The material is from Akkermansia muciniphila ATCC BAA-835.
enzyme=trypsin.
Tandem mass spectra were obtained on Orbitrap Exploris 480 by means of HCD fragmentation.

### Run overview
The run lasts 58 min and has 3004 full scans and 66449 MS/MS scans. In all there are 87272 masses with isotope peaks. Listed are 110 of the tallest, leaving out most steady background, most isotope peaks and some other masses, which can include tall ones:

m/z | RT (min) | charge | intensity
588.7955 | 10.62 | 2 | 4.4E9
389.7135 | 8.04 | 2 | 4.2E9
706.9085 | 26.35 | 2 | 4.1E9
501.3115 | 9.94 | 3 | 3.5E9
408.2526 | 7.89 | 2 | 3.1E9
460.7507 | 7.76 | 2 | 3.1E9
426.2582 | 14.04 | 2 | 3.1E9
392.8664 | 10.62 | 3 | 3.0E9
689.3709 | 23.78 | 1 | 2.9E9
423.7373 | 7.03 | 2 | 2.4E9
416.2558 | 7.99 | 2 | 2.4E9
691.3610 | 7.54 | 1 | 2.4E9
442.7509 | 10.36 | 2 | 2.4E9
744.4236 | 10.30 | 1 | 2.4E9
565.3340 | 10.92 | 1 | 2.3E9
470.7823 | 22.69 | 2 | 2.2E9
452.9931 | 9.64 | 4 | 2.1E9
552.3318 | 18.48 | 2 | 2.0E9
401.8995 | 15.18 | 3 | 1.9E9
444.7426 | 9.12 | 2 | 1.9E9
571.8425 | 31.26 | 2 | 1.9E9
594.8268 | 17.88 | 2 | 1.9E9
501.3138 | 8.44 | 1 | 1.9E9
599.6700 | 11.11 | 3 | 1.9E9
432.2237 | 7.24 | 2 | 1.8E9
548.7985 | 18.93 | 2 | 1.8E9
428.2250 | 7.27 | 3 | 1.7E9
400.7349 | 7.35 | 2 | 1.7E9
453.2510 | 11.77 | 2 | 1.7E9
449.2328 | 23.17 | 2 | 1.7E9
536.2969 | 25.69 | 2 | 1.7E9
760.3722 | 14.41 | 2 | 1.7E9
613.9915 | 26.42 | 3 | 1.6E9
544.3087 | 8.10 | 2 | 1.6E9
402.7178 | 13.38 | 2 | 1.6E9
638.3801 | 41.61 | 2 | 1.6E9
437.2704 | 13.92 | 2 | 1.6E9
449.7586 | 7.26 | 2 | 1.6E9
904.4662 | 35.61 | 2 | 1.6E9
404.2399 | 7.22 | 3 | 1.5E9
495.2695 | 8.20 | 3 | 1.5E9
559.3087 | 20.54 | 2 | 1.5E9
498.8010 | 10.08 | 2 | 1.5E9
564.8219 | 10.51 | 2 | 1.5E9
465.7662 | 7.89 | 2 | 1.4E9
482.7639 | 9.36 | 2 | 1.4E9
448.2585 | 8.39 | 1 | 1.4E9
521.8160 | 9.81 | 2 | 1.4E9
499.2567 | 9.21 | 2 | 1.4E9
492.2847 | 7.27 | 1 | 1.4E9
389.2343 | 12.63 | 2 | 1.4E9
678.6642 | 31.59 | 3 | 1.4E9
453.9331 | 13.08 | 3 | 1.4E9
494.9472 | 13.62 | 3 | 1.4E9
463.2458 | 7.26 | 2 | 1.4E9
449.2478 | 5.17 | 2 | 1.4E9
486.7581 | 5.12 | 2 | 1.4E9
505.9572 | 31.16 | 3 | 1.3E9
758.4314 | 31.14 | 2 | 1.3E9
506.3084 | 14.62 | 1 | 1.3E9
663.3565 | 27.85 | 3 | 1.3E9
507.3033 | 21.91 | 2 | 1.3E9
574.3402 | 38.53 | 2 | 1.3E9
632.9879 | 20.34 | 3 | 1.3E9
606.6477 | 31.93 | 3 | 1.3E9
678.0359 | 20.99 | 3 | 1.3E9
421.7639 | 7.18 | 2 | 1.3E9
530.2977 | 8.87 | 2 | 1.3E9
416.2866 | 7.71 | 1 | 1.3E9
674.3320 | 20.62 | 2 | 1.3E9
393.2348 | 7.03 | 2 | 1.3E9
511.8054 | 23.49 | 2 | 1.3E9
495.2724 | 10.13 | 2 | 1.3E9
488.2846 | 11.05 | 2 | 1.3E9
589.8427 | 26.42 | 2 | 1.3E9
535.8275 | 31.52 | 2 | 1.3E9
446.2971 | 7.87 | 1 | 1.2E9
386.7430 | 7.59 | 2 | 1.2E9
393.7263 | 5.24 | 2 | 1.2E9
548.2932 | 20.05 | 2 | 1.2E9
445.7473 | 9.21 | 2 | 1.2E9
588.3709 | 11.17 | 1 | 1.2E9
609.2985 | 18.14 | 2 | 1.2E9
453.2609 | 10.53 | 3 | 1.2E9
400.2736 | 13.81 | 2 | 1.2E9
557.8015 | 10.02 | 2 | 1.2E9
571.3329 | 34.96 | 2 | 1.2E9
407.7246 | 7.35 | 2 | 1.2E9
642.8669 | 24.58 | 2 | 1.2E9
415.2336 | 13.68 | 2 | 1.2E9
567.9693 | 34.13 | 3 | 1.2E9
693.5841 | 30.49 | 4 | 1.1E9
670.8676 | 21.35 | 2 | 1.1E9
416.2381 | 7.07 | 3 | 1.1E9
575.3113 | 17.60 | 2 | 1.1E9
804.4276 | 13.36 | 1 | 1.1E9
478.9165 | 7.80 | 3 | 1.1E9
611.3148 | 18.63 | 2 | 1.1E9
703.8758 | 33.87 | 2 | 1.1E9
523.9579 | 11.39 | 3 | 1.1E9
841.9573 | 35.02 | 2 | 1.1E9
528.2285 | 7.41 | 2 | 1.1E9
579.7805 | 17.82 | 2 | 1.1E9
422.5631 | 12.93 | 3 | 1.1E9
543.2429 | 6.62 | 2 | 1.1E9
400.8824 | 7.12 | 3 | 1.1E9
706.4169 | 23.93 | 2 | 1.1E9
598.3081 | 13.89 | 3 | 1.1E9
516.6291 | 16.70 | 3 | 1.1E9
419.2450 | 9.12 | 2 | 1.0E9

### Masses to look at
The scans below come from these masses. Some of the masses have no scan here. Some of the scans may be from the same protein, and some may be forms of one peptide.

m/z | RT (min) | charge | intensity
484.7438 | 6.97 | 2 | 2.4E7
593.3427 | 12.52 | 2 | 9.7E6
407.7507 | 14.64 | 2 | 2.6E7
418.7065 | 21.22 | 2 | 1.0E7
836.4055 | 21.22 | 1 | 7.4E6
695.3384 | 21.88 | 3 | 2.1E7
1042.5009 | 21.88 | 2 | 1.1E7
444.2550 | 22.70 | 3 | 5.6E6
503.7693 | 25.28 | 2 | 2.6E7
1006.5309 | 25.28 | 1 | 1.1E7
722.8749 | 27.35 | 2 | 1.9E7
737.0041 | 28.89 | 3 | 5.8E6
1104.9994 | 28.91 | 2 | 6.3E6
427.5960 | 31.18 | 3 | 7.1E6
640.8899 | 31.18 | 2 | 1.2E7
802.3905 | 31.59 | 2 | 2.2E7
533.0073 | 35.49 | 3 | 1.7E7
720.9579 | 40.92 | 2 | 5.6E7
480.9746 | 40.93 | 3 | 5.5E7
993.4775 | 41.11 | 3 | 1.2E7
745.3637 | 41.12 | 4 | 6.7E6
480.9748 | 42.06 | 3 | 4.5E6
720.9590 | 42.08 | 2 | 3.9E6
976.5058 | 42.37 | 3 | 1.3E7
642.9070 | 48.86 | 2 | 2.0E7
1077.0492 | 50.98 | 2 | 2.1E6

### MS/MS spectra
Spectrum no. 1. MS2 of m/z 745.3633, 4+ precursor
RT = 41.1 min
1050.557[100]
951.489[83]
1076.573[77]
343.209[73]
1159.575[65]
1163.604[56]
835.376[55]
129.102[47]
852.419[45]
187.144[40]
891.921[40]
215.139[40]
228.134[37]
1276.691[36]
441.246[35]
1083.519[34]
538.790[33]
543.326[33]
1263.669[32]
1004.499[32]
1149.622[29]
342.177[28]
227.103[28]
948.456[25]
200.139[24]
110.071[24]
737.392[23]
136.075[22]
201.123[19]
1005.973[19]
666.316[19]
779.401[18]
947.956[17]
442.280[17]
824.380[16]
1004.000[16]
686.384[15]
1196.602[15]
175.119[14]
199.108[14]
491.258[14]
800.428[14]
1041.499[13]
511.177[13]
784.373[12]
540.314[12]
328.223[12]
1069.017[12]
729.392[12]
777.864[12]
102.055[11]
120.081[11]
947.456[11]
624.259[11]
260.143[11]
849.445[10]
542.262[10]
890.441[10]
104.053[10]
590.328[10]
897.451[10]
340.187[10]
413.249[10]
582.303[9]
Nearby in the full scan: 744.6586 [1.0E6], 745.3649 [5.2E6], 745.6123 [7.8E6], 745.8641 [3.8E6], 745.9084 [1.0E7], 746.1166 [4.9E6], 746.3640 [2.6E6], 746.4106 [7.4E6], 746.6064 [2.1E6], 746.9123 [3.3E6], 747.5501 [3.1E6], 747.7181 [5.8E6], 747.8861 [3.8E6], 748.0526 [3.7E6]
Interpretation: MKPYYTLADLLDEEHPFDAGETVPAR [0.99]
Protein: Shikimate dehydrogenase (NADP(+)) (aroE, B2UNR8)
Peak identities: y1 175.119, y3 343.209, y4 442.280, y5 543.326, y7 729.392, y8 800.428, y11 1159.575, y14++ 777.864, y15++ 835.376, y16++ 891.921, y17++ 948.456, y18++ 1005.973, y19++ 1041.499, b2 260.143, b6 784.373, b7 897.451, b9 1083.519, b9++ 542.262, b10 1196.602, int(DEEH) 511.177, Imm-E 102.055, Imm-M 104.053, Imm-H 110.071, Imm-F 120.081, Imm-Y 136.075
Likely co-fragmented peptide: NLNVVVDFVSASAR/2 at m/z 745.90, with b2 228.134, b3 342.177, b4 441.246, y5 491.258, b5 540.314, y6 590.328, y7 737.392, y8 852.419, y9 951.489, y10 1050.557, y11 1149.622, y12 1263.669

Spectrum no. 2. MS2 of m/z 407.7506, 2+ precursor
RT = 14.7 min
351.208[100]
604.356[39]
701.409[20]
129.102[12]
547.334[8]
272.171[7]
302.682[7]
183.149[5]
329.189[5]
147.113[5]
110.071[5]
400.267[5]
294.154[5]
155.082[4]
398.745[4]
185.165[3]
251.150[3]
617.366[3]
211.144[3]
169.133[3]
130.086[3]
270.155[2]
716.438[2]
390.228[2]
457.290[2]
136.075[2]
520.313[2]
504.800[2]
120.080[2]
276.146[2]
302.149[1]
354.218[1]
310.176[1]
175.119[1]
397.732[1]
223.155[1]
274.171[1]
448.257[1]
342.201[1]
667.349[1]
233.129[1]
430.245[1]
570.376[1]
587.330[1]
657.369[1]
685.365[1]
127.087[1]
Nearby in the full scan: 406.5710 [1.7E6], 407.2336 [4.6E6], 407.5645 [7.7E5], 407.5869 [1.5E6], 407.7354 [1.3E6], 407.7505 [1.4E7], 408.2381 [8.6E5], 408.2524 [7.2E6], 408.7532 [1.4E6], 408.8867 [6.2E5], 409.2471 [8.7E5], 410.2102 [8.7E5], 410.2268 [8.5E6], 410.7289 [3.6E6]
Interpretation: LPGFKPR [0.99]
Protein: 4-alpha-glucanotransferase (Amuc_1621, B2ULZ7)
Peak identities: y1 175.119, y2 272.171, y3 400.267, y4 547.334, y4++ 274.171, y5 604.356, y5++ 302.682, y6 701.409, y6++ 351.208, b2 211.144, y5-NH3 587.330, a2 183.149, parent-H2O++ 398.745, int(PG-CO) 127.087, int(PG) 155.082, int(PGF) 302.149, int(PGFK) 430.245, Imm-F 120.080

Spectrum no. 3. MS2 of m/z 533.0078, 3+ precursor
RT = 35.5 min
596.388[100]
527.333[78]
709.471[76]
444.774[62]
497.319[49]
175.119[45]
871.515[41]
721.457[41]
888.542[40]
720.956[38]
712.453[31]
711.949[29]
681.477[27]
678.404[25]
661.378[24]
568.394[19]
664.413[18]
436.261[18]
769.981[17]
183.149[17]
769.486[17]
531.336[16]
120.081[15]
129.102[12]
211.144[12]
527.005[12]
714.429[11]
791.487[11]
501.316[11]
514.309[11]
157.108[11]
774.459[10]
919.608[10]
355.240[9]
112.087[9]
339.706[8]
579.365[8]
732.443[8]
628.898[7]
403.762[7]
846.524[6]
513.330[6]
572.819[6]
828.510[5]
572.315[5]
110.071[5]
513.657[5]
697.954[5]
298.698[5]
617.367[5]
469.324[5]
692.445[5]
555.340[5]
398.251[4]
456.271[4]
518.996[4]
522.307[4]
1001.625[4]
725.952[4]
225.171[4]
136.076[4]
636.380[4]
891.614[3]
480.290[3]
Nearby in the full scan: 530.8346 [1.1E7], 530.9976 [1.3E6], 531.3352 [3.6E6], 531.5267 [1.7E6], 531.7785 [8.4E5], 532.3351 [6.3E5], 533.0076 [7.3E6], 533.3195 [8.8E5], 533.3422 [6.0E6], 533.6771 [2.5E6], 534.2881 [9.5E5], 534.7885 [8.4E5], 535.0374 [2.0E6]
Interpretation: RLAGVVLPLFSLRR [0.99]
Protein: 4-alpha-glucanotransferase (Amuc_1621, B2ULZ7)
Peak identities: y1 175.119, y4 531.336, y5 678.404, y5++ 339.706, y6 791.487, y7 888.542, y7++ 444.774, y8 1001.625, y8++ 501.316, y11++ 628.898, y12++ 664.413, y13++ 720.956, b4 398.251, b5 497.319, b6 596.388, b6++ 298.698, b7 709.471, b7++ 355.240, b8++ 403.762, b9 919.608, b13++ 711.949, y1-H2O 157.108, y4-H2O 513.330, y4-NH3 514.309, y5-NH3 661.378, y6-NH3 774.459, y7-NH3 871.515, y7-NH3++ 436.261, b5-NH3 480.290, b6-NH3 579.365, b7-NH3 692.445, a5 469.324, a6 568.394, a7 681.477, a9 891.614, parent-H2O+++ 527.005, parent-NH3+++ 527.333, int(LP-CO) 183.149, int(LP) 211.144, int(PLFSLR) 714.429, Imm-R-NH3 112.087, Imm-F 120.081, b13++ iso1 712.453, y13++ iso1 721.457

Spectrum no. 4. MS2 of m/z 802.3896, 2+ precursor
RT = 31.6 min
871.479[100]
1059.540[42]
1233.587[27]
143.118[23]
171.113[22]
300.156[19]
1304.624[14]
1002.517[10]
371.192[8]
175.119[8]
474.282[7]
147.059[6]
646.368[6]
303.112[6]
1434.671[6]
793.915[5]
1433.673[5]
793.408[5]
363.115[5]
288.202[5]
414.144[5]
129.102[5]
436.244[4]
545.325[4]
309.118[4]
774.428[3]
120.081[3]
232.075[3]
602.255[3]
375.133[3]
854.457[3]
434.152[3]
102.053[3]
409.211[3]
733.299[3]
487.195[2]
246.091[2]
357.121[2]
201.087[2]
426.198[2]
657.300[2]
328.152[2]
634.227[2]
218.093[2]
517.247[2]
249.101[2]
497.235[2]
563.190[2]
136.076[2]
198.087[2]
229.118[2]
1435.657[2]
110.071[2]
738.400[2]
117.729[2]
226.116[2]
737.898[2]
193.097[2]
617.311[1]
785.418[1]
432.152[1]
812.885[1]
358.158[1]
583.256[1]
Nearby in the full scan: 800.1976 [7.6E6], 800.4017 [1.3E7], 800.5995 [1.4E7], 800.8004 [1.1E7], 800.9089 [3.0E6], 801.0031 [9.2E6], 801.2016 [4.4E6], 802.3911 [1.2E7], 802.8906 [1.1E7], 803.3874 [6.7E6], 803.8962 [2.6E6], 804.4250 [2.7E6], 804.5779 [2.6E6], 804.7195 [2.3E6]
Interpretation: AVEAC[+71.0371]GMPQTAWLR [0.90]
Protein: 4-alpha-glucanotransferase (Amuc_1621, B2ULZ7)
Peak identities: y1 175.119, y2 288.202, y3 474.282, y4 545.325, y5 646.368, y6 774.428, y7 871.479, y7++ 436.244, y8 1002.517, y9 1059.540, y10 1233.587, y11 1304.624, y12 1433.673, b2 171.113, b3 300.156, b4 371.192, b6 602.255, b7 733.299, y7-NH3 854.457, a2 143.118, int(EA) 201.087, int(VE) 229.118, int(C[+71.0371]G) 232.075, int(AC[+71.0371]) 246.091, int(AC[+71.0371]G) 303.112, int(EAC[+71.0371]-H2O) 357.121, int(C[+71.0371]GM) 363.115, int(EAC[+71.0371]) 375.133, int(EAC[+71.0371]G) 432.152, int(AC[+71.0371]GM) 434.152, Imm-E 102.053, y12 iso1 1434.671

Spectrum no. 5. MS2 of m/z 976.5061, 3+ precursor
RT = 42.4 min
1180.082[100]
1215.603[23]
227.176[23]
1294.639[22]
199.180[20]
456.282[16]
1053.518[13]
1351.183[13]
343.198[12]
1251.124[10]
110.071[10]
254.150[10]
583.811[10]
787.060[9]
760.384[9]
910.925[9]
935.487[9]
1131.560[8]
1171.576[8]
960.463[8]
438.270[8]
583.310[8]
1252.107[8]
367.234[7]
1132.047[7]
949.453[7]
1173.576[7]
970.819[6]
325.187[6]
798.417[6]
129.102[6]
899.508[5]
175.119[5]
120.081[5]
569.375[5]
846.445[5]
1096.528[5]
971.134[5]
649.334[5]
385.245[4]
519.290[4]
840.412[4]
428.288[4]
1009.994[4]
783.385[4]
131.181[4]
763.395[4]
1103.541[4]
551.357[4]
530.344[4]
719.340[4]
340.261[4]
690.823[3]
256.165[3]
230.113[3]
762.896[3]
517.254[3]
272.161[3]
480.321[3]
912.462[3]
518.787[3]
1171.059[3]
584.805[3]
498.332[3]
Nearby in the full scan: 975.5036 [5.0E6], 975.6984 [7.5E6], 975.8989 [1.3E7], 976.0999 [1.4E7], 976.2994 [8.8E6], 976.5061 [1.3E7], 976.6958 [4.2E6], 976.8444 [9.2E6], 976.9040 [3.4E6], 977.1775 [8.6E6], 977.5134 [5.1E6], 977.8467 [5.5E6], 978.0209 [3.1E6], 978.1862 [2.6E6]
Interpretation: LLLSAAPGVSVVGEDLGCVPDYVRPNMR [0.99]
Protein: 4-alpha-glucanotransferase (Amuc_1621, B2ULZ7)
Peak identities: y1 175.119, y4 517.254, y7 935.487, y13++ 760.384, y16++ 910.925, y17++ 960.463, y18++ 1009.994, y19++ 1053.518, y21++ 1131.560, y22++ 1180.082, y23++ 1215.603, y24++ 1251.124, y25++ 1294.639, y26++ 1351.183, b2 227.176, b3 340.261, b5 498.332, b6 569.375, y22-NH3++ 1171.576, b5-H2O 480.321, b6-H2O 551.357, a2 199.180, int(SAA) 230.113, int(PGV) 254.150, int(VVG) 256.165, int(LSA) 272.161, int(APGV) 325.187, int(LSAA) 343.198, int(LLSA) 385.245

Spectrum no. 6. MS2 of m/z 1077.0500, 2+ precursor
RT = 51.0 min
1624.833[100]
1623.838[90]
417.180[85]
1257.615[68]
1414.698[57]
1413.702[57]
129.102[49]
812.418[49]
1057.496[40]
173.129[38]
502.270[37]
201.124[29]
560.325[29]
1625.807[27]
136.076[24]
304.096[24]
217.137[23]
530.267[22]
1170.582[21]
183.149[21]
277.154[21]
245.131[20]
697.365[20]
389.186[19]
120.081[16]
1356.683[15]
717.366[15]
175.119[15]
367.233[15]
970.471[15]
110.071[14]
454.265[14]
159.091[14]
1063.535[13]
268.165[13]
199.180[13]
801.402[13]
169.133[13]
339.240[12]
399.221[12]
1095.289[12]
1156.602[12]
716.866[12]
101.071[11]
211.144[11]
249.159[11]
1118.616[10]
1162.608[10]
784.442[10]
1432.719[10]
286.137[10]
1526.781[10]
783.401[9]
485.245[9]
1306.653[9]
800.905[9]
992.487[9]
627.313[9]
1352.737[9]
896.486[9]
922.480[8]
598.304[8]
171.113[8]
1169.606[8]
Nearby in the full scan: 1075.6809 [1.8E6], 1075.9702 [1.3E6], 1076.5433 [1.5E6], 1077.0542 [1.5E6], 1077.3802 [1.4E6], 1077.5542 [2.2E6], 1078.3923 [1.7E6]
Interpretation: LMGDIPIGVSLSSADVFFER [0.99]
Protein: 4-alpha-glucanotransferase (Amuc_1621, B2ULZ7)
Peak identities: y1 175.119, y4 598.304, y5 697.365, y8 970.471, y9 1057.496, y10 1170.582, y11 1257.615, y12 1356.683, y13 1413.702, y14 1526.781, y15 1623.838, y15++ 812.418, b2 245.131, b4 417.180, b5 530.267, b6 627.313, b9 896.486, a2 217.137, a4 389.186, a5 502.270, int(IG) 171.113, int(SL-CO) 173.129, int(IP-CO) 183.149, int(SL) 201.124, int(IP) 211.144, int(PIG) 268.165, int(GDI) 286.137, int(MGD) 304.096, int(PIGV) 367.233, int(PIGVS) 454.265, Imm-F 120.081, y13 iso1 1414.698, y15 iso1 1624.833

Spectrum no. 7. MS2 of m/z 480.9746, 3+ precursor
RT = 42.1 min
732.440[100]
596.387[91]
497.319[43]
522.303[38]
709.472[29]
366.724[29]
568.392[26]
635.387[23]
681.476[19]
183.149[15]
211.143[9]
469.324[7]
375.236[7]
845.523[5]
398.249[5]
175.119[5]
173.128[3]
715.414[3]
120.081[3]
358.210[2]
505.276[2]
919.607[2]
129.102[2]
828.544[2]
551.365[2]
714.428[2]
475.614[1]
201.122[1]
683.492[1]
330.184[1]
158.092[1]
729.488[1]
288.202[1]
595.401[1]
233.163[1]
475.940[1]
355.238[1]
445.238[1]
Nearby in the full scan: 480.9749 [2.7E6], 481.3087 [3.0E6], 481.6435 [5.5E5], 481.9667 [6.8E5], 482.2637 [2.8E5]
Relative to scan 3, this peptide measures about 156.10 Da lighter. Recurring here: scan 3's b4, b5, b6, b7, b7++, b9 and y1. Shifted by that mass, divided by the ion's charge: scan 3's y4 to 375.236 (y3 here), y5 to 522.303 (y4 here), y6 to 635.387 (y5 here), y7 to 732.440 (y6 here), y7++ to 366.724 (y6++ here).
Interpretation: RLAGVVLPLFSLR [0.99]
Protein: 4-alpha-glucanotransferase (Amuc_1621, B2ULZ7)
Peak identities: y1 175.119, y2 288.202, y3 375.236, y4 522.303, y5 635.387, y6 732.440, y6++ 366.724, y7 845.523, b4 398.249, b5 497.319, b6 596.387, b7 709.472, b7++ 355.238, b9 919.607, y1-NH3 158.092, y3-NH3 358.210, y4-NH3 505.276, y6-H2O 714.428, y6-NH3 715.414, a5 469.324, a6 568.392, a7 681.476, int(SL-CO) 173.128, int(LP-CO) 183.149, int(SL) 201.122, int(LP) 211.143, Imm-F 120.081

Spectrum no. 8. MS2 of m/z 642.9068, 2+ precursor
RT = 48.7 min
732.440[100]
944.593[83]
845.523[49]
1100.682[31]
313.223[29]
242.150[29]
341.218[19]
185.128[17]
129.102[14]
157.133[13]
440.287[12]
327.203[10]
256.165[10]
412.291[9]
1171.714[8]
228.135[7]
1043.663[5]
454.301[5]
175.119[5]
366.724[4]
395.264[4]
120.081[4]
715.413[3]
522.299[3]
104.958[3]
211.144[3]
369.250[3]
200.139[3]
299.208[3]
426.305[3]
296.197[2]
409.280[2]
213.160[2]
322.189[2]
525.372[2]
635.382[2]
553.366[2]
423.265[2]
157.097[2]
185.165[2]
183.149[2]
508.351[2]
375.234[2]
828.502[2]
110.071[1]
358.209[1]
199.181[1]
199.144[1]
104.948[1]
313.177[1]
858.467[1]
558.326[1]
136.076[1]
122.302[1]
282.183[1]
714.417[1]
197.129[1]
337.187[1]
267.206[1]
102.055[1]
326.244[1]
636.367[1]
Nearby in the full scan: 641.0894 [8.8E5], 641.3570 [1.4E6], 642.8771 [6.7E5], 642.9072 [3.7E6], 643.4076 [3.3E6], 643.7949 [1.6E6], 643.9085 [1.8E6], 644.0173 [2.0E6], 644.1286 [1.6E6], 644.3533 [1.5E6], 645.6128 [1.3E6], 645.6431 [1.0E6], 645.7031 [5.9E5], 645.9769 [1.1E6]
Relative to scan 7, the neutral mass is about 156.10 Da lighter. Recurring here: that scan's y1, y3, y4, y5, y6, y6++ and y7. Moved by the same mass: that scan's b4 to 242.150 (b3 here), b5 to 341.218 (b4 here), b6 to 440.287 (b5 here), b7 to 553.366 (b6 here).
Interpretation: LAGVVLPLFSLR [0.99]
Protein: 4-alpha-glucanotransferase (Amuc_1621, B2ULZ7)
Peak identities: y1 175.119, y3 375.234, y4 522.299, y5 635.382, y6 732.440, y6++ 366.724, y7 845.523, y7++ 423.265, y8 944.593, y9 1043.663, y10 1100.682, y11 1171.714, b2 185.128, b3 242.150, b4 341.218, b5 440.287, b6 553.366, y3-NH3 358.209, y6-NH3 715.413, y7-NH3 828.502, a2 157.133, a4 313.223, a5 412.291, a6 525.372, int(GV-CO) 129.102, int(GV) 157.097, int(LP-CO) 183.149, int(VL-CO) 185.165, int(VV) 199.144, int(LP) 211.144, int(VL) 213.160, int(AGV) 228.135, int(GVV) 256.165, int(AGVV) 327.203, int(GVVL) 369.250, int(VVLP) 409.280, int(PLFSL) 558.326, Imm-F 120.081

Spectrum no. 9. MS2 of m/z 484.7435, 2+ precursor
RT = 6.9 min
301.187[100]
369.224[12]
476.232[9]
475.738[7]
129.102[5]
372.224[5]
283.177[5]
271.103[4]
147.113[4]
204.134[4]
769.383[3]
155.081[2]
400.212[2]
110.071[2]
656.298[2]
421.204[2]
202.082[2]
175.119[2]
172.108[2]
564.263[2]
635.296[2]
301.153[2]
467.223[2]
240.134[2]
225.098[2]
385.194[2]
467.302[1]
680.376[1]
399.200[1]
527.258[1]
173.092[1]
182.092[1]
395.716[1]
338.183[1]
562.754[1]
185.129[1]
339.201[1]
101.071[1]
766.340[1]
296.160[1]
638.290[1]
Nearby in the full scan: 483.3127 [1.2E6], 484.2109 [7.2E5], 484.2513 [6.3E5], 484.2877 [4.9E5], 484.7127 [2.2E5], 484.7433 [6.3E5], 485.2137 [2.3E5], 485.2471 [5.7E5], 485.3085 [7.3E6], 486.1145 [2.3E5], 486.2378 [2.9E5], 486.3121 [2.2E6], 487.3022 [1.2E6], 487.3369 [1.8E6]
Interpretation: QALEQKHD [0.99]
Protein: Shikimate dehydrogenase (NADP(+)) (aroE, B2UNR8)
Peak identities: y2 271.103, y3 399.200, y4 527.258, y5 656.298, y6 769.383, y6++ 385.194, y5-H2O 638.290, b2-H2O 182.092, b3-NH3 296.160, b6-H2O 680.376, a1 101.071, a2 172.108, parent-H2O++ 475.738, parent-NH3++ 476.232, Imm-H 110.071

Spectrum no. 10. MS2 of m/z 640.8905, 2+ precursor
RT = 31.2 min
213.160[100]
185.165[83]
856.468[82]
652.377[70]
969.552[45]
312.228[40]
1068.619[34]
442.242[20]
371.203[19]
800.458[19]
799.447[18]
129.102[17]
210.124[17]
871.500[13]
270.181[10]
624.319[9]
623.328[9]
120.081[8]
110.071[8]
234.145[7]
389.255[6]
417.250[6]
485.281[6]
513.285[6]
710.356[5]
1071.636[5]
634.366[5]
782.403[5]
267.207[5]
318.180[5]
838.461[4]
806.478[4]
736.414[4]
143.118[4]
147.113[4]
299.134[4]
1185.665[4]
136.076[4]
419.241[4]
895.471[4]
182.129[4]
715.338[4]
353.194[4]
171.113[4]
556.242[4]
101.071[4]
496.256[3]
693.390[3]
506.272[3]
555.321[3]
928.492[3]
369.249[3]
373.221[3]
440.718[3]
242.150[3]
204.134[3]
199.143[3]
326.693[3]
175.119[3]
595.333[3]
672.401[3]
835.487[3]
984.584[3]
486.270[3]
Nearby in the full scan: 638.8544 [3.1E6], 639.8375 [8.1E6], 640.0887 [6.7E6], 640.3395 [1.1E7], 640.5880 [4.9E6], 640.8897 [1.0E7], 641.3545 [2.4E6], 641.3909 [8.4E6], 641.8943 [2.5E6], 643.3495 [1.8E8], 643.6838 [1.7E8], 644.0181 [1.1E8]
Interpretation: LVVIGFPIAHSK [0.99]
Protein: Shikimate dehydrogenase (NADP(+)) (aroE, B2UNR8)
Peak identities: y1 147.113, y2 234.145, y3 371.203, y4 442.242, y5 555.321, y6 652.377, y6++ 326.693, y7 799.447, y8 856.468, y9 969.552, y9++ 485.281, y10 1068.619, b2 213.160, b3 312.228, y1-H2O 129.102, y3-H2O 353.194, y6-H2O 634.366, y6-NH3++ 318.180, y8-H2O 838.461, a2 185.165, int(IG-CO) 143.118, int(IG) 171.113, int(VV) 199.143, int(VIG) 270.181, int(VVIG) 369.249, int(VIGF) 417.250, int(PIAH) 419.241, int(PIAHS) 506.272, Imm-H 110.071, Imm-F 120.081

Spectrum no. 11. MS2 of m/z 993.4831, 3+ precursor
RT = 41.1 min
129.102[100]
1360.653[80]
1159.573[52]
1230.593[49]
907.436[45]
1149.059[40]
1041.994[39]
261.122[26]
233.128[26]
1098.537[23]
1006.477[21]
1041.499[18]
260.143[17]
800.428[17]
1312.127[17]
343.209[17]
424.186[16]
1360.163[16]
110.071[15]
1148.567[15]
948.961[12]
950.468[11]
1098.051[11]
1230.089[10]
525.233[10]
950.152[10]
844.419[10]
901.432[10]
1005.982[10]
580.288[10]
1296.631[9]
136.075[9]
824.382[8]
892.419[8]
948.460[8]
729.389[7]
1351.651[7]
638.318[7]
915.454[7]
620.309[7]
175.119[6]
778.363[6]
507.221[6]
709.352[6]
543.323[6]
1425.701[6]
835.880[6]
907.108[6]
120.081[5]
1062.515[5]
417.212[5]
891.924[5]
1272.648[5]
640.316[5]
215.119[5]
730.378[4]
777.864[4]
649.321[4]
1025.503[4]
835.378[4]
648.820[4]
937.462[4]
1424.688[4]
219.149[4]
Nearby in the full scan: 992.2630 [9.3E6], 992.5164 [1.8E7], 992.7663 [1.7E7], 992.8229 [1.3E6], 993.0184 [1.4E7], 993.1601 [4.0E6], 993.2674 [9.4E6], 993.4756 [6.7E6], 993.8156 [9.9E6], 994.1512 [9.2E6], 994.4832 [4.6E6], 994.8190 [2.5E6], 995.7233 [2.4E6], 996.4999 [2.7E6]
The same neutral mass as scan 1, in a different charge state and at about the same time. Recurring here: that scan's y8, y11, y14++, y15++, y16++, y17++, y18++ and y19++.
Interpretation: MKPYYTLADLLDEEHPFDAGETVPAR [0.99]
Protein: Shikimate dehydrogenase (NADP(+)) (aroE, B2UNR8)
Peak identities: y1 175.119, y3 343.209, y5 543.323, y7 729.389, y8 800.428, y9 915.454, y10 1062.515, y11 1159.573, y11++ 580.288, y12 1296.631, y12++ 648.820, y14++ 777.864, y15++ 835.378, y16++ 891.924, y17++ 948.460, y18++ 1005.982, y19++ 1041.499, y20++ 1098.051, y21++ 1148.567, y22++ 1230.089, y24++ 1360.163, b2 260.143, y12-NH3++ 640.316, y24-NH3++ 1351.651, b8-H2O 950.468, b15-H2O++ 901.432, int(PYY) 424.186, int(PYYT) 525.233, int(PYYTL) 638.318, int(PYYTLA) 709.352, Imm-H 110.071, Imm-F 120.081, Imm-Y 136.075, y12++ iso1 649.321, y14++ iso1 778.363, y15++ iso1 835.880, y16++ iso1 892.419, y17++ iso1 948.961, y18++ iso1 1006.477, y19++ iso1 1041.994, y21++ iso1 1149.059

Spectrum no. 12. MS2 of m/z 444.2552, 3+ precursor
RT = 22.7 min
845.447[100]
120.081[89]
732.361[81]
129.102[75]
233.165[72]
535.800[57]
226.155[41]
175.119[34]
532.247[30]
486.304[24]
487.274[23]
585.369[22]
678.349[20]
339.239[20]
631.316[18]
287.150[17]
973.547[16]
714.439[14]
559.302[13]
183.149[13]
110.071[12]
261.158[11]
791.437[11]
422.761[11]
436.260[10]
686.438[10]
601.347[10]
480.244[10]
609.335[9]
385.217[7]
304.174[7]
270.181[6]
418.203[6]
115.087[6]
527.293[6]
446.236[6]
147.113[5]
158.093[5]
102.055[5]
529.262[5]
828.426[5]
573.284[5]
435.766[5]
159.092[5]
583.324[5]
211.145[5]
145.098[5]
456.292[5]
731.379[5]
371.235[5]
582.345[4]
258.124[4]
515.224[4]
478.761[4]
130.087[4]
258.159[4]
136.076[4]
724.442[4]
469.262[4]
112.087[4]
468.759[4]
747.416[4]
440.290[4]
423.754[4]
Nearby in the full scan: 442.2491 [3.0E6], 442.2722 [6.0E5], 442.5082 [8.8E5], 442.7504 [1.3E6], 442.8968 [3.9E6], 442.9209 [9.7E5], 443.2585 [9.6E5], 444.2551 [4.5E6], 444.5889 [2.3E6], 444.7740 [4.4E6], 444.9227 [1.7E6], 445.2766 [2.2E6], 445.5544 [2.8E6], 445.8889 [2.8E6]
Interpretation: LFPKITVNNER [0.99]
Protein: 4-alpha-glucanotransferase (Amuc_1621, B2ULZ7)
Peak identities: y1 175.119, y3 418.203, y4 532.247, y5 631.316, y6 732.361, y7 845.447, y8 973.547, y8++ 487.274, y9++ 535.800, y10++ 609.335, b2 261.158, b4 486.304, y1-NH3 158.093, y4-NH3 515.224, y7-NH3 828.426, y8-NH3++ 478.761, a2 233.165, int(PK) 226.155, int(PKI) 339.239, Imm-E 102.055, Imm-R-NH3 112.087, Imm-F 120.081

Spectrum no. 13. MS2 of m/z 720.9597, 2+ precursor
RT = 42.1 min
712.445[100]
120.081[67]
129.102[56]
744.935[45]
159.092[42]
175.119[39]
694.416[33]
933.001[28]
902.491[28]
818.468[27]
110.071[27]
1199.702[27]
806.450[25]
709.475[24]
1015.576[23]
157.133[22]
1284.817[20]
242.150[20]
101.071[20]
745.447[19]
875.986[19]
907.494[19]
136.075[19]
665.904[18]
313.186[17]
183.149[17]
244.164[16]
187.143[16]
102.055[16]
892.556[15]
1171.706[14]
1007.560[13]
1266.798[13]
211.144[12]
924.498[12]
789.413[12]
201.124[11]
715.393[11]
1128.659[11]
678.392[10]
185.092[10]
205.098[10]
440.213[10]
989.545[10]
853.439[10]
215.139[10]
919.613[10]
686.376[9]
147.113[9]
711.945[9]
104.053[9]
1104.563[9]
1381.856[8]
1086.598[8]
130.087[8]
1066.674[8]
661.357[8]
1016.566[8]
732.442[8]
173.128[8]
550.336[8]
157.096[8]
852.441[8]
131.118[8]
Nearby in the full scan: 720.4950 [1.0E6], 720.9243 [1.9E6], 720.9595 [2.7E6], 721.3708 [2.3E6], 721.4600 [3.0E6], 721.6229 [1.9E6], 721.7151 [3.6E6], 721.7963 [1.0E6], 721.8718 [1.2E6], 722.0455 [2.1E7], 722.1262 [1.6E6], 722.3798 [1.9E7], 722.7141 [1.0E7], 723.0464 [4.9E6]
Same neutral mass as scan 7, at another charge and at about the same time. Shared peaks include scan 7's b7, b9, y1 and y6.
Interpretation: RLAGVVLPLFSLR [0.99]
Protein: 4-alpha-glucanotransferase (Amuc_1621, B2ULZ7)
Peak identities: y1 175.119, y6 732.442, y11 1171.706, y12 1284.817, b7 709.475, b9 919.613, b10 1066.674, b12 1266.798, parent-H2O++ 711.945, parent-NH3++ 712.445, int(LAG) 242.150, Imm-F 120.081

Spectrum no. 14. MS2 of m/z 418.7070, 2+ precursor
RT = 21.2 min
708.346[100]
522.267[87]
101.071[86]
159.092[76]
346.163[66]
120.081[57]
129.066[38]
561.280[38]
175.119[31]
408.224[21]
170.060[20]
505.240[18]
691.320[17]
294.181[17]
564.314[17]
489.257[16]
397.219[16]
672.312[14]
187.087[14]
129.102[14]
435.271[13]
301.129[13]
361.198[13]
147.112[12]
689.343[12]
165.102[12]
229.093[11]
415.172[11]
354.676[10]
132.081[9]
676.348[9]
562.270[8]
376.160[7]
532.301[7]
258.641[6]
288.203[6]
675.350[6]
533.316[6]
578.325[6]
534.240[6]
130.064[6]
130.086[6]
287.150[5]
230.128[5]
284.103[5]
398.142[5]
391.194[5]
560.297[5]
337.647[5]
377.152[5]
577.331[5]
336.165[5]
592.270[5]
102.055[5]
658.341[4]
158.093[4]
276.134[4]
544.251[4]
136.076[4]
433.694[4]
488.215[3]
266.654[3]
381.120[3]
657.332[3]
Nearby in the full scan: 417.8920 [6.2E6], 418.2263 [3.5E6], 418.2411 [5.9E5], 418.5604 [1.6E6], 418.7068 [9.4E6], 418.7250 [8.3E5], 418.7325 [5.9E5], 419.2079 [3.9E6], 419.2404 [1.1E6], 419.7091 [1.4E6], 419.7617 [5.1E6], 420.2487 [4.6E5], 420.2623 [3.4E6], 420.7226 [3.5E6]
Interpretation: GAWNNFK [0.99]
Protein: 4-alpha-glucanotransferase (Amuc_1621, B2ULZ7)
Peak identities: y1 147.112, y2 294.181, y3 408.224, y4 522.267, y5 708.346, y5++ 354.676, b2 129.066, y1-H2O 129.102, y1-NH3 130.086, y3-NH3 391.194, y4-NH3 505.240, y5-NH3 691.320, y5-NH3++ 346.163, a2 101.071, a3 287.150, int(NN) 229.093, int(WN) 301.129, int(NNF) 376.160, int(WNN) 415.172, Imm-F 120.081, Imm-W 159.092
Likely co-fragmented peptide: FRANAQEFIR/3 at m/z 417.89, with y1 175.119, y2 288.203, y3 435.271, b4 489.257, b5 560.297, y4 564.314

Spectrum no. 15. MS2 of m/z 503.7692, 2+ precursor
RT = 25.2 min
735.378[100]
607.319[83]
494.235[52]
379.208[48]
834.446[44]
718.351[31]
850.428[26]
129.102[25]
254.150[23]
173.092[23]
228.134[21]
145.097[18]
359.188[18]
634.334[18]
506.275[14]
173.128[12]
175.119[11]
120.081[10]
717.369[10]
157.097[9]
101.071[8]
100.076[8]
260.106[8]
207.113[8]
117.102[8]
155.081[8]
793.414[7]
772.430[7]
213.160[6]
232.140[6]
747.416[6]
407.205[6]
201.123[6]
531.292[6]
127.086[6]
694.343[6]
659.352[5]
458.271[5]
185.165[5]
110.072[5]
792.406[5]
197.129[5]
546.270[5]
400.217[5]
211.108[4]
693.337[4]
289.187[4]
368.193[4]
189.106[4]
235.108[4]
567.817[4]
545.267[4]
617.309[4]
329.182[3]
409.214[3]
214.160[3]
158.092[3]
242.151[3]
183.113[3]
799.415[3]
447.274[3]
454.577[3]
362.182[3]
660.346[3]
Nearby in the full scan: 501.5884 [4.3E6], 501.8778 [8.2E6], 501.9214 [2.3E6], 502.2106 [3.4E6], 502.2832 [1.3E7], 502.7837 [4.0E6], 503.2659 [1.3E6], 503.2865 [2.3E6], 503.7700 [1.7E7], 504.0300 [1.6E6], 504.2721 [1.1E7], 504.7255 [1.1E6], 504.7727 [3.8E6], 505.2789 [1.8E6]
Interpretation: ATVQIDFGR [0.99]
Protein: Ice-binding protein C-terminal domain-containing protein (Amuc_1560, B2ULJ4)
Peak identities: y1 175.119, y2 232.140, y3 379.208, y4 494.235, y5 607.319, y6 735.378, y6++ 368.193, y7 834.446, b2 173.092, b4 400.217, y1-NH3 158.092, y3-NH3 362.182, y6-H2O 717.369, y6-NH3 718.351, y6-H2O++ 359.188, y7-NH3++ 409.214, b2-H2O 155.081, b3-H2O 254.150, a2 145.097, int(TV-CO) 173.128, int(TV-H2O) 183.113, int(TV) 201.123, int(VQ) 228.134, int(QI) 242.151, int(TVQ) 329.182, Imm-Q 101.071, Imm-F 120.081

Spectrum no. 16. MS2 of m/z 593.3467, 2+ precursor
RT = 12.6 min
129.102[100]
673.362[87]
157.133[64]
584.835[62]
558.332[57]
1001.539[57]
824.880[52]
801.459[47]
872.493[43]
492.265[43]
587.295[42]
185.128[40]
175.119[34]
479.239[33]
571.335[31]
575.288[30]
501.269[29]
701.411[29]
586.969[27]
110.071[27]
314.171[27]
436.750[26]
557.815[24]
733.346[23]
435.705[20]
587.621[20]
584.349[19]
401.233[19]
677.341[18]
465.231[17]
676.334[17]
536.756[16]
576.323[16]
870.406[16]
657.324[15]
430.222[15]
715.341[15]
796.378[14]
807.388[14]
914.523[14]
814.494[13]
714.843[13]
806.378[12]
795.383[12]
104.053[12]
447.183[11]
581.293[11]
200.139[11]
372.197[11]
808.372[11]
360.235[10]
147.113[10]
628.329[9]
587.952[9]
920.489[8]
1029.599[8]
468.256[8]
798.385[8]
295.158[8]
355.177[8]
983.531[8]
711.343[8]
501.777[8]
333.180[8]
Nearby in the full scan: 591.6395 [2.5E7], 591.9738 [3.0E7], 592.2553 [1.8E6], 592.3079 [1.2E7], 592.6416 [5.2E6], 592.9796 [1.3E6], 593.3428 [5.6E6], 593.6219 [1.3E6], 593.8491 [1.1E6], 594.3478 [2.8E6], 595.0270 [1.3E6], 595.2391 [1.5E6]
Interpretation: TGGRLPGFKPR [0.90]
Protein: 4-alpha-glucanotransferase (Amuc_1621, B2ULZ7)
Peak identities: y1 175.119, y6 701.411, y7 814.494, b4 372.197, b9 914.523, b4-NH3 355.177, b5-NH3 468.256, parent-NH3++ 584.835
Likely co-fragmented peptide: AIEAKDGAALRA/2 at m/z 593.33, with b2 185.128, b3 314.171, y6 558.332, b6 628.329, y7 673.362, y8 801.459, y9 872.493, y10 1001.539

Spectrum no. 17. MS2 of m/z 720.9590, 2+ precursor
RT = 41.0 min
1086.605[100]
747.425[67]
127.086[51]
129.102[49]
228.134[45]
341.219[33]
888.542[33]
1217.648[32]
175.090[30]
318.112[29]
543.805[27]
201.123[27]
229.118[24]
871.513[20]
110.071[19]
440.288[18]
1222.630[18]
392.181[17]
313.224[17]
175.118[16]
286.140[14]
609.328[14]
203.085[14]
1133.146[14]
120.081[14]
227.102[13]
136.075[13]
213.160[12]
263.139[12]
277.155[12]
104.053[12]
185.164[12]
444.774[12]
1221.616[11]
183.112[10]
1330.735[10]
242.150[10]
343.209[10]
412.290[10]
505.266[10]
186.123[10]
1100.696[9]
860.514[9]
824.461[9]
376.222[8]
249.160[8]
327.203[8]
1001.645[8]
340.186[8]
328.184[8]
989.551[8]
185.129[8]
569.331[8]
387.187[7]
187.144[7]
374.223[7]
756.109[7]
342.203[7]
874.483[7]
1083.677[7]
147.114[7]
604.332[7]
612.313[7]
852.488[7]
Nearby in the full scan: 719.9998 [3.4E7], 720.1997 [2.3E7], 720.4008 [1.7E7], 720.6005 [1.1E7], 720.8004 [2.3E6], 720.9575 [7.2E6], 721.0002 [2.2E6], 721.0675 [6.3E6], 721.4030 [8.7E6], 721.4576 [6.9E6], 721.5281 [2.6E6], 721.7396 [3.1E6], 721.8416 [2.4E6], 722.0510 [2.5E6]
Relative to scan 3, this peptide measures about 156.10 Da lighter. The peaks in common include that scan's y1, y7 and y7++. Shifted by that mass: that scan's b4 to 242.150 (b3 here), b5 to 341.219 (b4 here), b6 to 440.288 (b5 here).
Interpretation: LAGVVLPLFSLRR [0.99]
Protein: 4-alpha-glucanotransferase (Amuc_1621, B2ULZ7)
Peak identities: y1 175.118, y7 888.542, y7++ 444.774, y9 1100.696, b2 185.129, b3 242.150, b4 341.219, b5 440.288, y7-NH3 871.513, y9-NH3 1083.677, a4 313.224, a5 412.290, Imm-F 120.081
Likely co-fragmented peptide: GAVLVEVYIMPEIPGHLPAR/3 at m/z 721.07, with b3 228.134, y3 343.209, b6 569.331, y7 747.425, y8 860.514, y9 989.551, y10 1086.605, y11 1217.648, y12 1330.735

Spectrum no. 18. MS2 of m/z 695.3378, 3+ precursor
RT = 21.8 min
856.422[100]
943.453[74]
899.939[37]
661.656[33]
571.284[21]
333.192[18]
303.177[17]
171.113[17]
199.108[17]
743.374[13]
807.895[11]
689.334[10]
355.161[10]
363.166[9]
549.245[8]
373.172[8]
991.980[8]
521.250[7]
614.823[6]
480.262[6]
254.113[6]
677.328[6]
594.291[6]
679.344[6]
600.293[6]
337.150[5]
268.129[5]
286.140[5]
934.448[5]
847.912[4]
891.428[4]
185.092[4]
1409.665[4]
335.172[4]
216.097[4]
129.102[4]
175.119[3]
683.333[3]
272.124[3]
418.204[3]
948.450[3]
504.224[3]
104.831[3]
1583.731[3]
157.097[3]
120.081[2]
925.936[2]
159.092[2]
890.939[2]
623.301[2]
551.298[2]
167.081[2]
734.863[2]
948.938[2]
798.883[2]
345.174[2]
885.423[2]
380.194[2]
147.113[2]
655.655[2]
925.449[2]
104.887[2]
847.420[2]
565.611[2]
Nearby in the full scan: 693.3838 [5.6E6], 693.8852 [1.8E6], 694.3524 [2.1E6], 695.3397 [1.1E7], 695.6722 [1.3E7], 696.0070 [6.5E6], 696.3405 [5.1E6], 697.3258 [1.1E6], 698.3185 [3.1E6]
Interpretation: TPSSPEQENIVRQAEDGAR [0.99]
Protein: 4-alpha-glucanotransferase (Amuc_1621, B2ULZ7)
Peak identities: y1 175.119, y3 303.177, y4 418.204, y11++ 614.823, y12++ 679.344, y13++ 743.374, y14++ 807.895, y15++ 856.422, y16++ 899.939, y16+++ 600.293, y17++ 943.453, y18++ 991.980, y18+++ 661.656, b2 199.108, b3 286.140, b4 373.172, y8-NH3 885.423, y13-NH3++ 734.863, y14-H2O++ 798.883, y15-H2O++ 847.420, y15-NH3++ 847.912, y16-H2O++ 890.939, y17-H2O++ 934.448, b3-H2O 268.129, b4-H2O 355.161, a2 171.113, a4 345.174, parent-H2O+++ 689.334, int(PS-CO) 157.097, int(PS-H2O) 167.081, int(PS) 185.092, int(PSS-H2O) 254.113, int(PSS) 272.124

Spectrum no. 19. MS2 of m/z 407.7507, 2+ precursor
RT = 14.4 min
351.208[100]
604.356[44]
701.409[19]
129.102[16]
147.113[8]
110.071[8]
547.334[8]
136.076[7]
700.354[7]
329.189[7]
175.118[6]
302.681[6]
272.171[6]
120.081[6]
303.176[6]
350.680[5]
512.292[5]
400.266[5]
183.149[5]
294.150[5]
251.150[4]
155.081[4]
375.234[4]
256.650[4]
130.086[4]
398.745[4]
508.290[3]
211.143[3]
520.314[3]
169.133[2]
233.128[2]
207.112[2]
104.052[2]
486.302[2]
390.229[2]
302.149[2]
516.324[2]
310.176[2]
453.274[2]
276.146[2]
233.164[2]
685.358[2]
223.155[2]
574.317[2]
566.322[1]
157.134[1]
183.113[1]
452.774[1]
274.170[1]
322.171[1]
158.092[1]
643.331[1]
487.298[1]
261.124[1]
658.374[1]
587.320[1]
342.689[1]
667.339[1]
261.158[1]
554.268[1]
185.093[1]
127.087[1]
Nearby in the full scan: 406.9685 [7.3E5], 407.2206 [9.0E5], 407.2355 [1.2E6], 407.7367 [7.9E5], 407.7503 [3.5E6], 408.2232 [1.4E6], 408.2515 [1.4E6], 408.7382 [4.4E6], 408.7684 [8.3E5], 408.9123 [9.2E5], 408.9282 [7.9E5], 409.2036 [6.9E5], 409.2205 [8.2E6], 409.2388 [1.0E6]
Same precursor as scan 2 and at about the same time. The peaks in common include scan 2's y2, y3, y4, y4++, y5, y5++, y6 and y6++.
Interpretation: LPGFKPR [0.99]
Protein: 4-alpha-glucanotransferase (Amuc_1621, B2ULZ7)
Peak identities: y1 175.118, y2 272.171, y3 400.266, y4 547.334, y4++ 274.170, y5 604.356, y5++ 302.681, y6 701.409, y6++ 351.208, b2 211.143, y1-NH3 158.092, a2 183.149, parent-H2O++ 398.745, int(PG-CO) 127.087, int(PG) 155.081, int(PGF) 302.149, Imm-F 120.081

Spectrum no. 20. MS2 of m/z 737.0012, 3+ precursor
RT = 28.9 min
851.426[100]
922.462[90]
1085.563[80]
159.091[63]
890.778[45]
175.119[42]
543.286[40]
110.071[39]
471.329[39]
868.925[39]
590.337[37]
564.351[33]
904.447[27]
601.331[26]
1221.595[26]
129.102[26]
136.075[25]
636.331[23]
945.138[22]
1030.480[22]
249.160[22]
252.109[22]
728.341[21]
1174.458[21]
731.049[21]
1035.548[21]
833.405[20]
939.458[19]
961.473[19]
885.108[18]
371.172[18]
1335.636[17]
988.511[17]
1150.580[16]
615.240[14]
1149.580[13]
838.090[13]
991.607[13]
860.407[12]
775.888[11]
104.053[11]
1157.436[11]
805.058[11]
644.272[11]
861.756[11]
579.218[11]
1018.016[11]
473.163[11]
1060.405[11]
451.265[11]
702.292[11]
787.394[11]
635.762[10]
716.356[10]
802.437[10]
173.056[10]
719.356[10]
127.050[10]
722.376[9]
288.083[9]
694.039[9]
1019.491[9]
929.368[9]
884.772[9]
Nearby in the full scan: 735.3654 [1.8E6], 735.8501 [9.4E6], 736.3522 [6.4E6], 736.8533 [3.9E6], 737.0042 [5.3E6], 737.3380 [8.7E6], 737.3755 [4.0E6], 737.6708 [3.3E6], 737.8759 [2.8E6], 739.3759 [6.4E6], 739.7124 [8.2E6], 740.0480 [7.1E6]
Interpretation: GDDNAADRNMNLADGDLYLR [0.99]
Protein: 4-alpha-glucanotransferase (Amuc_1621, B2ULZ7)
Peak identities: y1 175.119, y3 451.265, y4 564.351, y7 851.426, y8 922.462, y9 1035.548, y10 1149.580, y13++ 775.888, y14++ 833.405, y15++ 868.925, y16++ 904.447, y17++ 961.473, b2 173.056, b3 288.083, b5 473.163, b9 929.368, b10 1060.405, b11 1174.458, b12++ 644.272, y15-NH3++ 860.407, b11-NH3 1157.436, b11-NH3++ 579.218, b12-NH3++ 635.762, Imm-M 104.053, Imm-Y 136.075, y10 iso1 1150.580

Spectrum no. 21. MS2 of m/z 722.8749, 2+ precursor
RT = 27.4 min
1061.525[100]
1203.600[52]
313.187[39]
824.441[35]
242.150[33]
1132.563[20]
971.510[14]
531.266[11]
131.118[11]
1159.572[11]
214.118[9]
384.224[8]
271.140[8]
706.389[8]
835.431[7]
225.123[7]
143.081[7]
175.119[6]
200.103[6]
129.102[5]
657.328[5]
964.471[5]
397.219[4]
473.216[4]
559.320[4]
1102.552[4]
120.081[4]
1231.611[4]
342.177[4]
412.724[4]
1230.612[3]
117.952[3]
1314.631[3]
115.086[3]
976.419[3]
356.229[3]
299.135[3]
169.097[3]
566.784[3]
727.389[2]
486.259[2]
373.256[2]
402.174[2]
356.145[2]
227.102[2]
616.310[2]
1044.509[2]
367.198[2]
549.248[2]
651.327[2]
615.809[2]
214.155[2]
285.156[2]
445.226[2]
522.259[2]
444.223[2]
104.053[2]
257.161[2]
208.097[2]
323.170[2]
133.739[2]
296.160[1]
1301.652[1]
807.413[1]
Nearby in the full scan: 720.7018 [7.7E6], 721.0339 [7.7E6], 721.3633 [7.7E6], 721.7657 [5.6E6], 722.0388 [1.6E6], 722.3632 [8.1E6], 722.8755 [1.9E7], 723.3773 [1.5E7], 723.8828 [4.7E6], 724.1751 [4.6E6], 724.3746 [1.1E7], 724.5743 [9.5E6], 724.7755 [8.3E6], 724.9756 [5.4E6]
Interpretation: IQAAPEEFGEVVR [0.99]
Protein: Shikimate dehydrogenase (NADP(+)) (aroE, B2UNR8)
Peak identities: y1 175.119, y3 373.256, y5 559.320, y6 706.389, y7 835.431, y8 964.471, y9 1061.525, y9++ 531.266, y10 1132.563, y10++ 566.784, y11 1203.600, b2 242.150, b3 313.187, b4 384.224, y2-NH3 257.161, y3-NH3 356.229, y9-H2O++ 522.259, y12-NH3 1314.631, y12-H2O++ 657.328, b2-NH3 225.123, b3-NH3 296.160, b4-NH3 367.198, a2 214.155, int(AP) 169.097, int(QA) 200.103, int(PE) 227.102, int(QAA) 271.140, int(PEE) 356.145, Imm-F 120.081
Likely co-fragmented peptide: AAAAGMFPGGYFKR/2 at m/z 722.36, with b2 143.081, b3 214.118, b4 285.156, b5 342.177, b6 473.216, y6 727.389, y7 824.441, y8 971.510, y9 1102.552, y10 1159.572, y11 1230.612, y12 1301.652

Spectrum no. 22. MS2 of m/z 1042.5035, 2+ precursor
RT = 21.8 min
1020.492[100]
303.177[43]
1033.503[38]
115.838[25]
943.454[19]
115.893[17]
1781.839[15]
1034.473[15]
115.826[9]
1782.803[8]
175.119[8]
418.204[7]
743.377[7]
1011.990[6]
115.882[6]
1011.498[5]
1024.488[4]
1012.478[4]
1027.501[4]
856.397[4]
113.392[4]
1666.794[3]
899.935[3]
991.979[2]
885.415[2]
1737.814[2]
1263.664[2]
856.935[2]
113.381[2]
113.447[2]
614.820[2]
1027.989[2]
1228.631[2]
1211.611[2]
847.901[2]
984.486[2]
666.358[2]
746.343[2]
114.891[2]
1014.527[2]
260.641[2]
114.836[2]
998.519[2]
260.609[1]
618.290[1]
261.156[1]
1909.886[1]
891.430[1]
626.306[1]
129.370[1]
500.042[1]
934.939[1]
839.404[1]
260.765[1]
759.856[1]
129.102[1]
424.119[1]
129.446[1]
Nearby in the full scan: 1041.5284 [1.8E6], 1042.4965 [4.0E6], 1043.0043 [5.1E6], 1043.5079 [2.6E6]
Same neutral mass as scan 18, at another charge and at about the same time. Recurring here: scan 18's y1, y3, y4, y11++, y13++, y16++, y17++ and y18++.
Interpretation: TPSSPEQENIVRQAEDGAR [0.99]
Protein: 4-alpha-glucanotransferase (Amuc_1621, B2ULZ7)
Peak identities: y1 175.119, y3 303.177, y4 418.204, y6 618.290, y7 746.343, y11 1228.631, y11++ 614.820, y13++ 743.377, y16++ 899.935, y17++ 943.454, y18++ 991.979, b15 1666.794, b16 1781.839, b16++ 891.430, b18 1909.886, y8-NH3 885.415, y9-NH3 984.486, y11-NH3 1211.611, y15-NH3++ 847.901, y17-NH3++ 934.939, parent-H2O++ 1033.503

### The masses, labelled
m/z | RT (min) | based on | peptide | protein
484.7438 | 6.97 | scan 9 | QALEQKHD | aroE
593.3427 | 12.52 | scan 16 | TGGRLPGFKPR | 4-alpha-glucanotransferase (B2ULZ7)
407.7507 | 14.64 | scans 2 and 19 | LPGFKPR | 4-alpha-glucanotransferase (B2ULZ7)
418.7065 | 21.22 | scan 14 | GAWNNFK | 4-alpha-glucanotransferase (B2ULZ7)
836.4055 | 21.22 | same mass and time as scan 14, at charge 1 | GAWNNFK | 4-alpha-glucanotransferase (B2ULZ7)
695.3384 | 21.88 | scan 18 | TPSSPEQENIVRQAEDGAR | 4-alpha-glucanotransferase (B2ULZ7)
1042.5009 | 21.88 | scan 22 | TPSSPEQENIVRQAEDGAR | 4-alpha-glucanotransferase (B2ULZ7)
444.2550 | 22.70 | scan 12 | LFPKITVNNER | 4-alpha-glucanotransferase (B2ULZ7)
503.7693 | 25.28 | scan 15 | ATVQIDFGR | Ice-binding protein C-terminal domain-containing protein (B2ULJ4)
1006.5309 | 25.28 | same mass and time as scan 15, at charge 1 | ATVQIDFGR | Ice-binding protein C-terminal domain-containing protein (B2ULJ4)
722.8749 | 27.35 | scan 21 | IQAAPEEFGEVVR | aroE
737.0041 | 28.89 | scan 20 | GDDNAADRNMNLADGDLYLR | 4-alpha-glucanotransferase (B2ULZ7)
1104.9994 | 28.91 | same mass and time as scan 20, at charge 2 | GDDNAADRNMNLADGDLYLR | 4-alpha-glucanotransferase (B2ULZ7)
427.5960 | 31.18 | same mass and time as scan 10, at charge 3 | LVVIGFPIAHSK | aroE
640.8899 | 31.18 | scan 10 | LVVIGFPIAHSK | aroE
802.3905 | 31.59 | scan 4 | AVEAC[+71.0371]GMPQTAWLR | 4-alpha-glucanotransferase (B2ULZ7)
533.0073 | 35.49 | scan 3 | RLAGVVLPLFSLRR | 4-alpha-glucanotransferase (B2ULZ7)
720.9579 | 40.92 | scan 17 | LAGVVLPLFSLRR | 4-alpha-glucanotransferase (B2ULZ7)
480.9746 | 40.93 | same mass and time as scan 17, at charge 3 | LAGVVLPLFSLRR | 4-alpha-glucanotransferase (B2ULZ7)
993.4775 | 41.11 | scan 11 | MKPYYTLADLLDEEHPFDAGETVPAR | aroE
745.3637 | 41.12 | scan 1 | MKPYYTLADLLDEEHPFDAGETVPAR | aroE
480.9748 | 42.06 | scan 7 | RLAGVVLPLFSLR | 4-alpha-glucanotransferase (B2ULZ7)
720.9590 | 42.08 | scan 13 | RLAGVVLPLFSLR | 4-alpha-glucanotransferase (B2ULZ7)
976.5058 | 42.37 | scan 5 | LLLSAAPGVSVVGEDLGCVPDYVRPNMR | 4-alpha-glucanotransferase (B2ULZ7)
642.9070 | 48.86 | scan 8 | LAGVVLPLFSLR | 4-alpha-glucanotransferase (B2ULZ7)
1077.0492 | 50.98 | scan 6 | LMGDIPIGVSLSSADVFFER | 4-alpha-glucanotransferase (B2ULZ7)

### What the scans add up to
- Scans 1, 9, 10, 11 and 21: 4 peptides of Shikimate dehydrogenase (NADP(+)) (aroE, B2UNR8). These scans cover residues 1-38, 59-71 and 303-310 of its 310 residues.
- Scans 2, 3, 4, 5, 6, 7, 8, 12, 13, 14, 16, 17, 18, 19, 20 and 22: 13 peptides of 4-alpha-glucanotransferase (Amuc_1621, B2ULZ7). These scans cover residues 9-22, 127-133, 224-243, 341-399, 468-486, 559-572 and 599-609 of its 623 residues.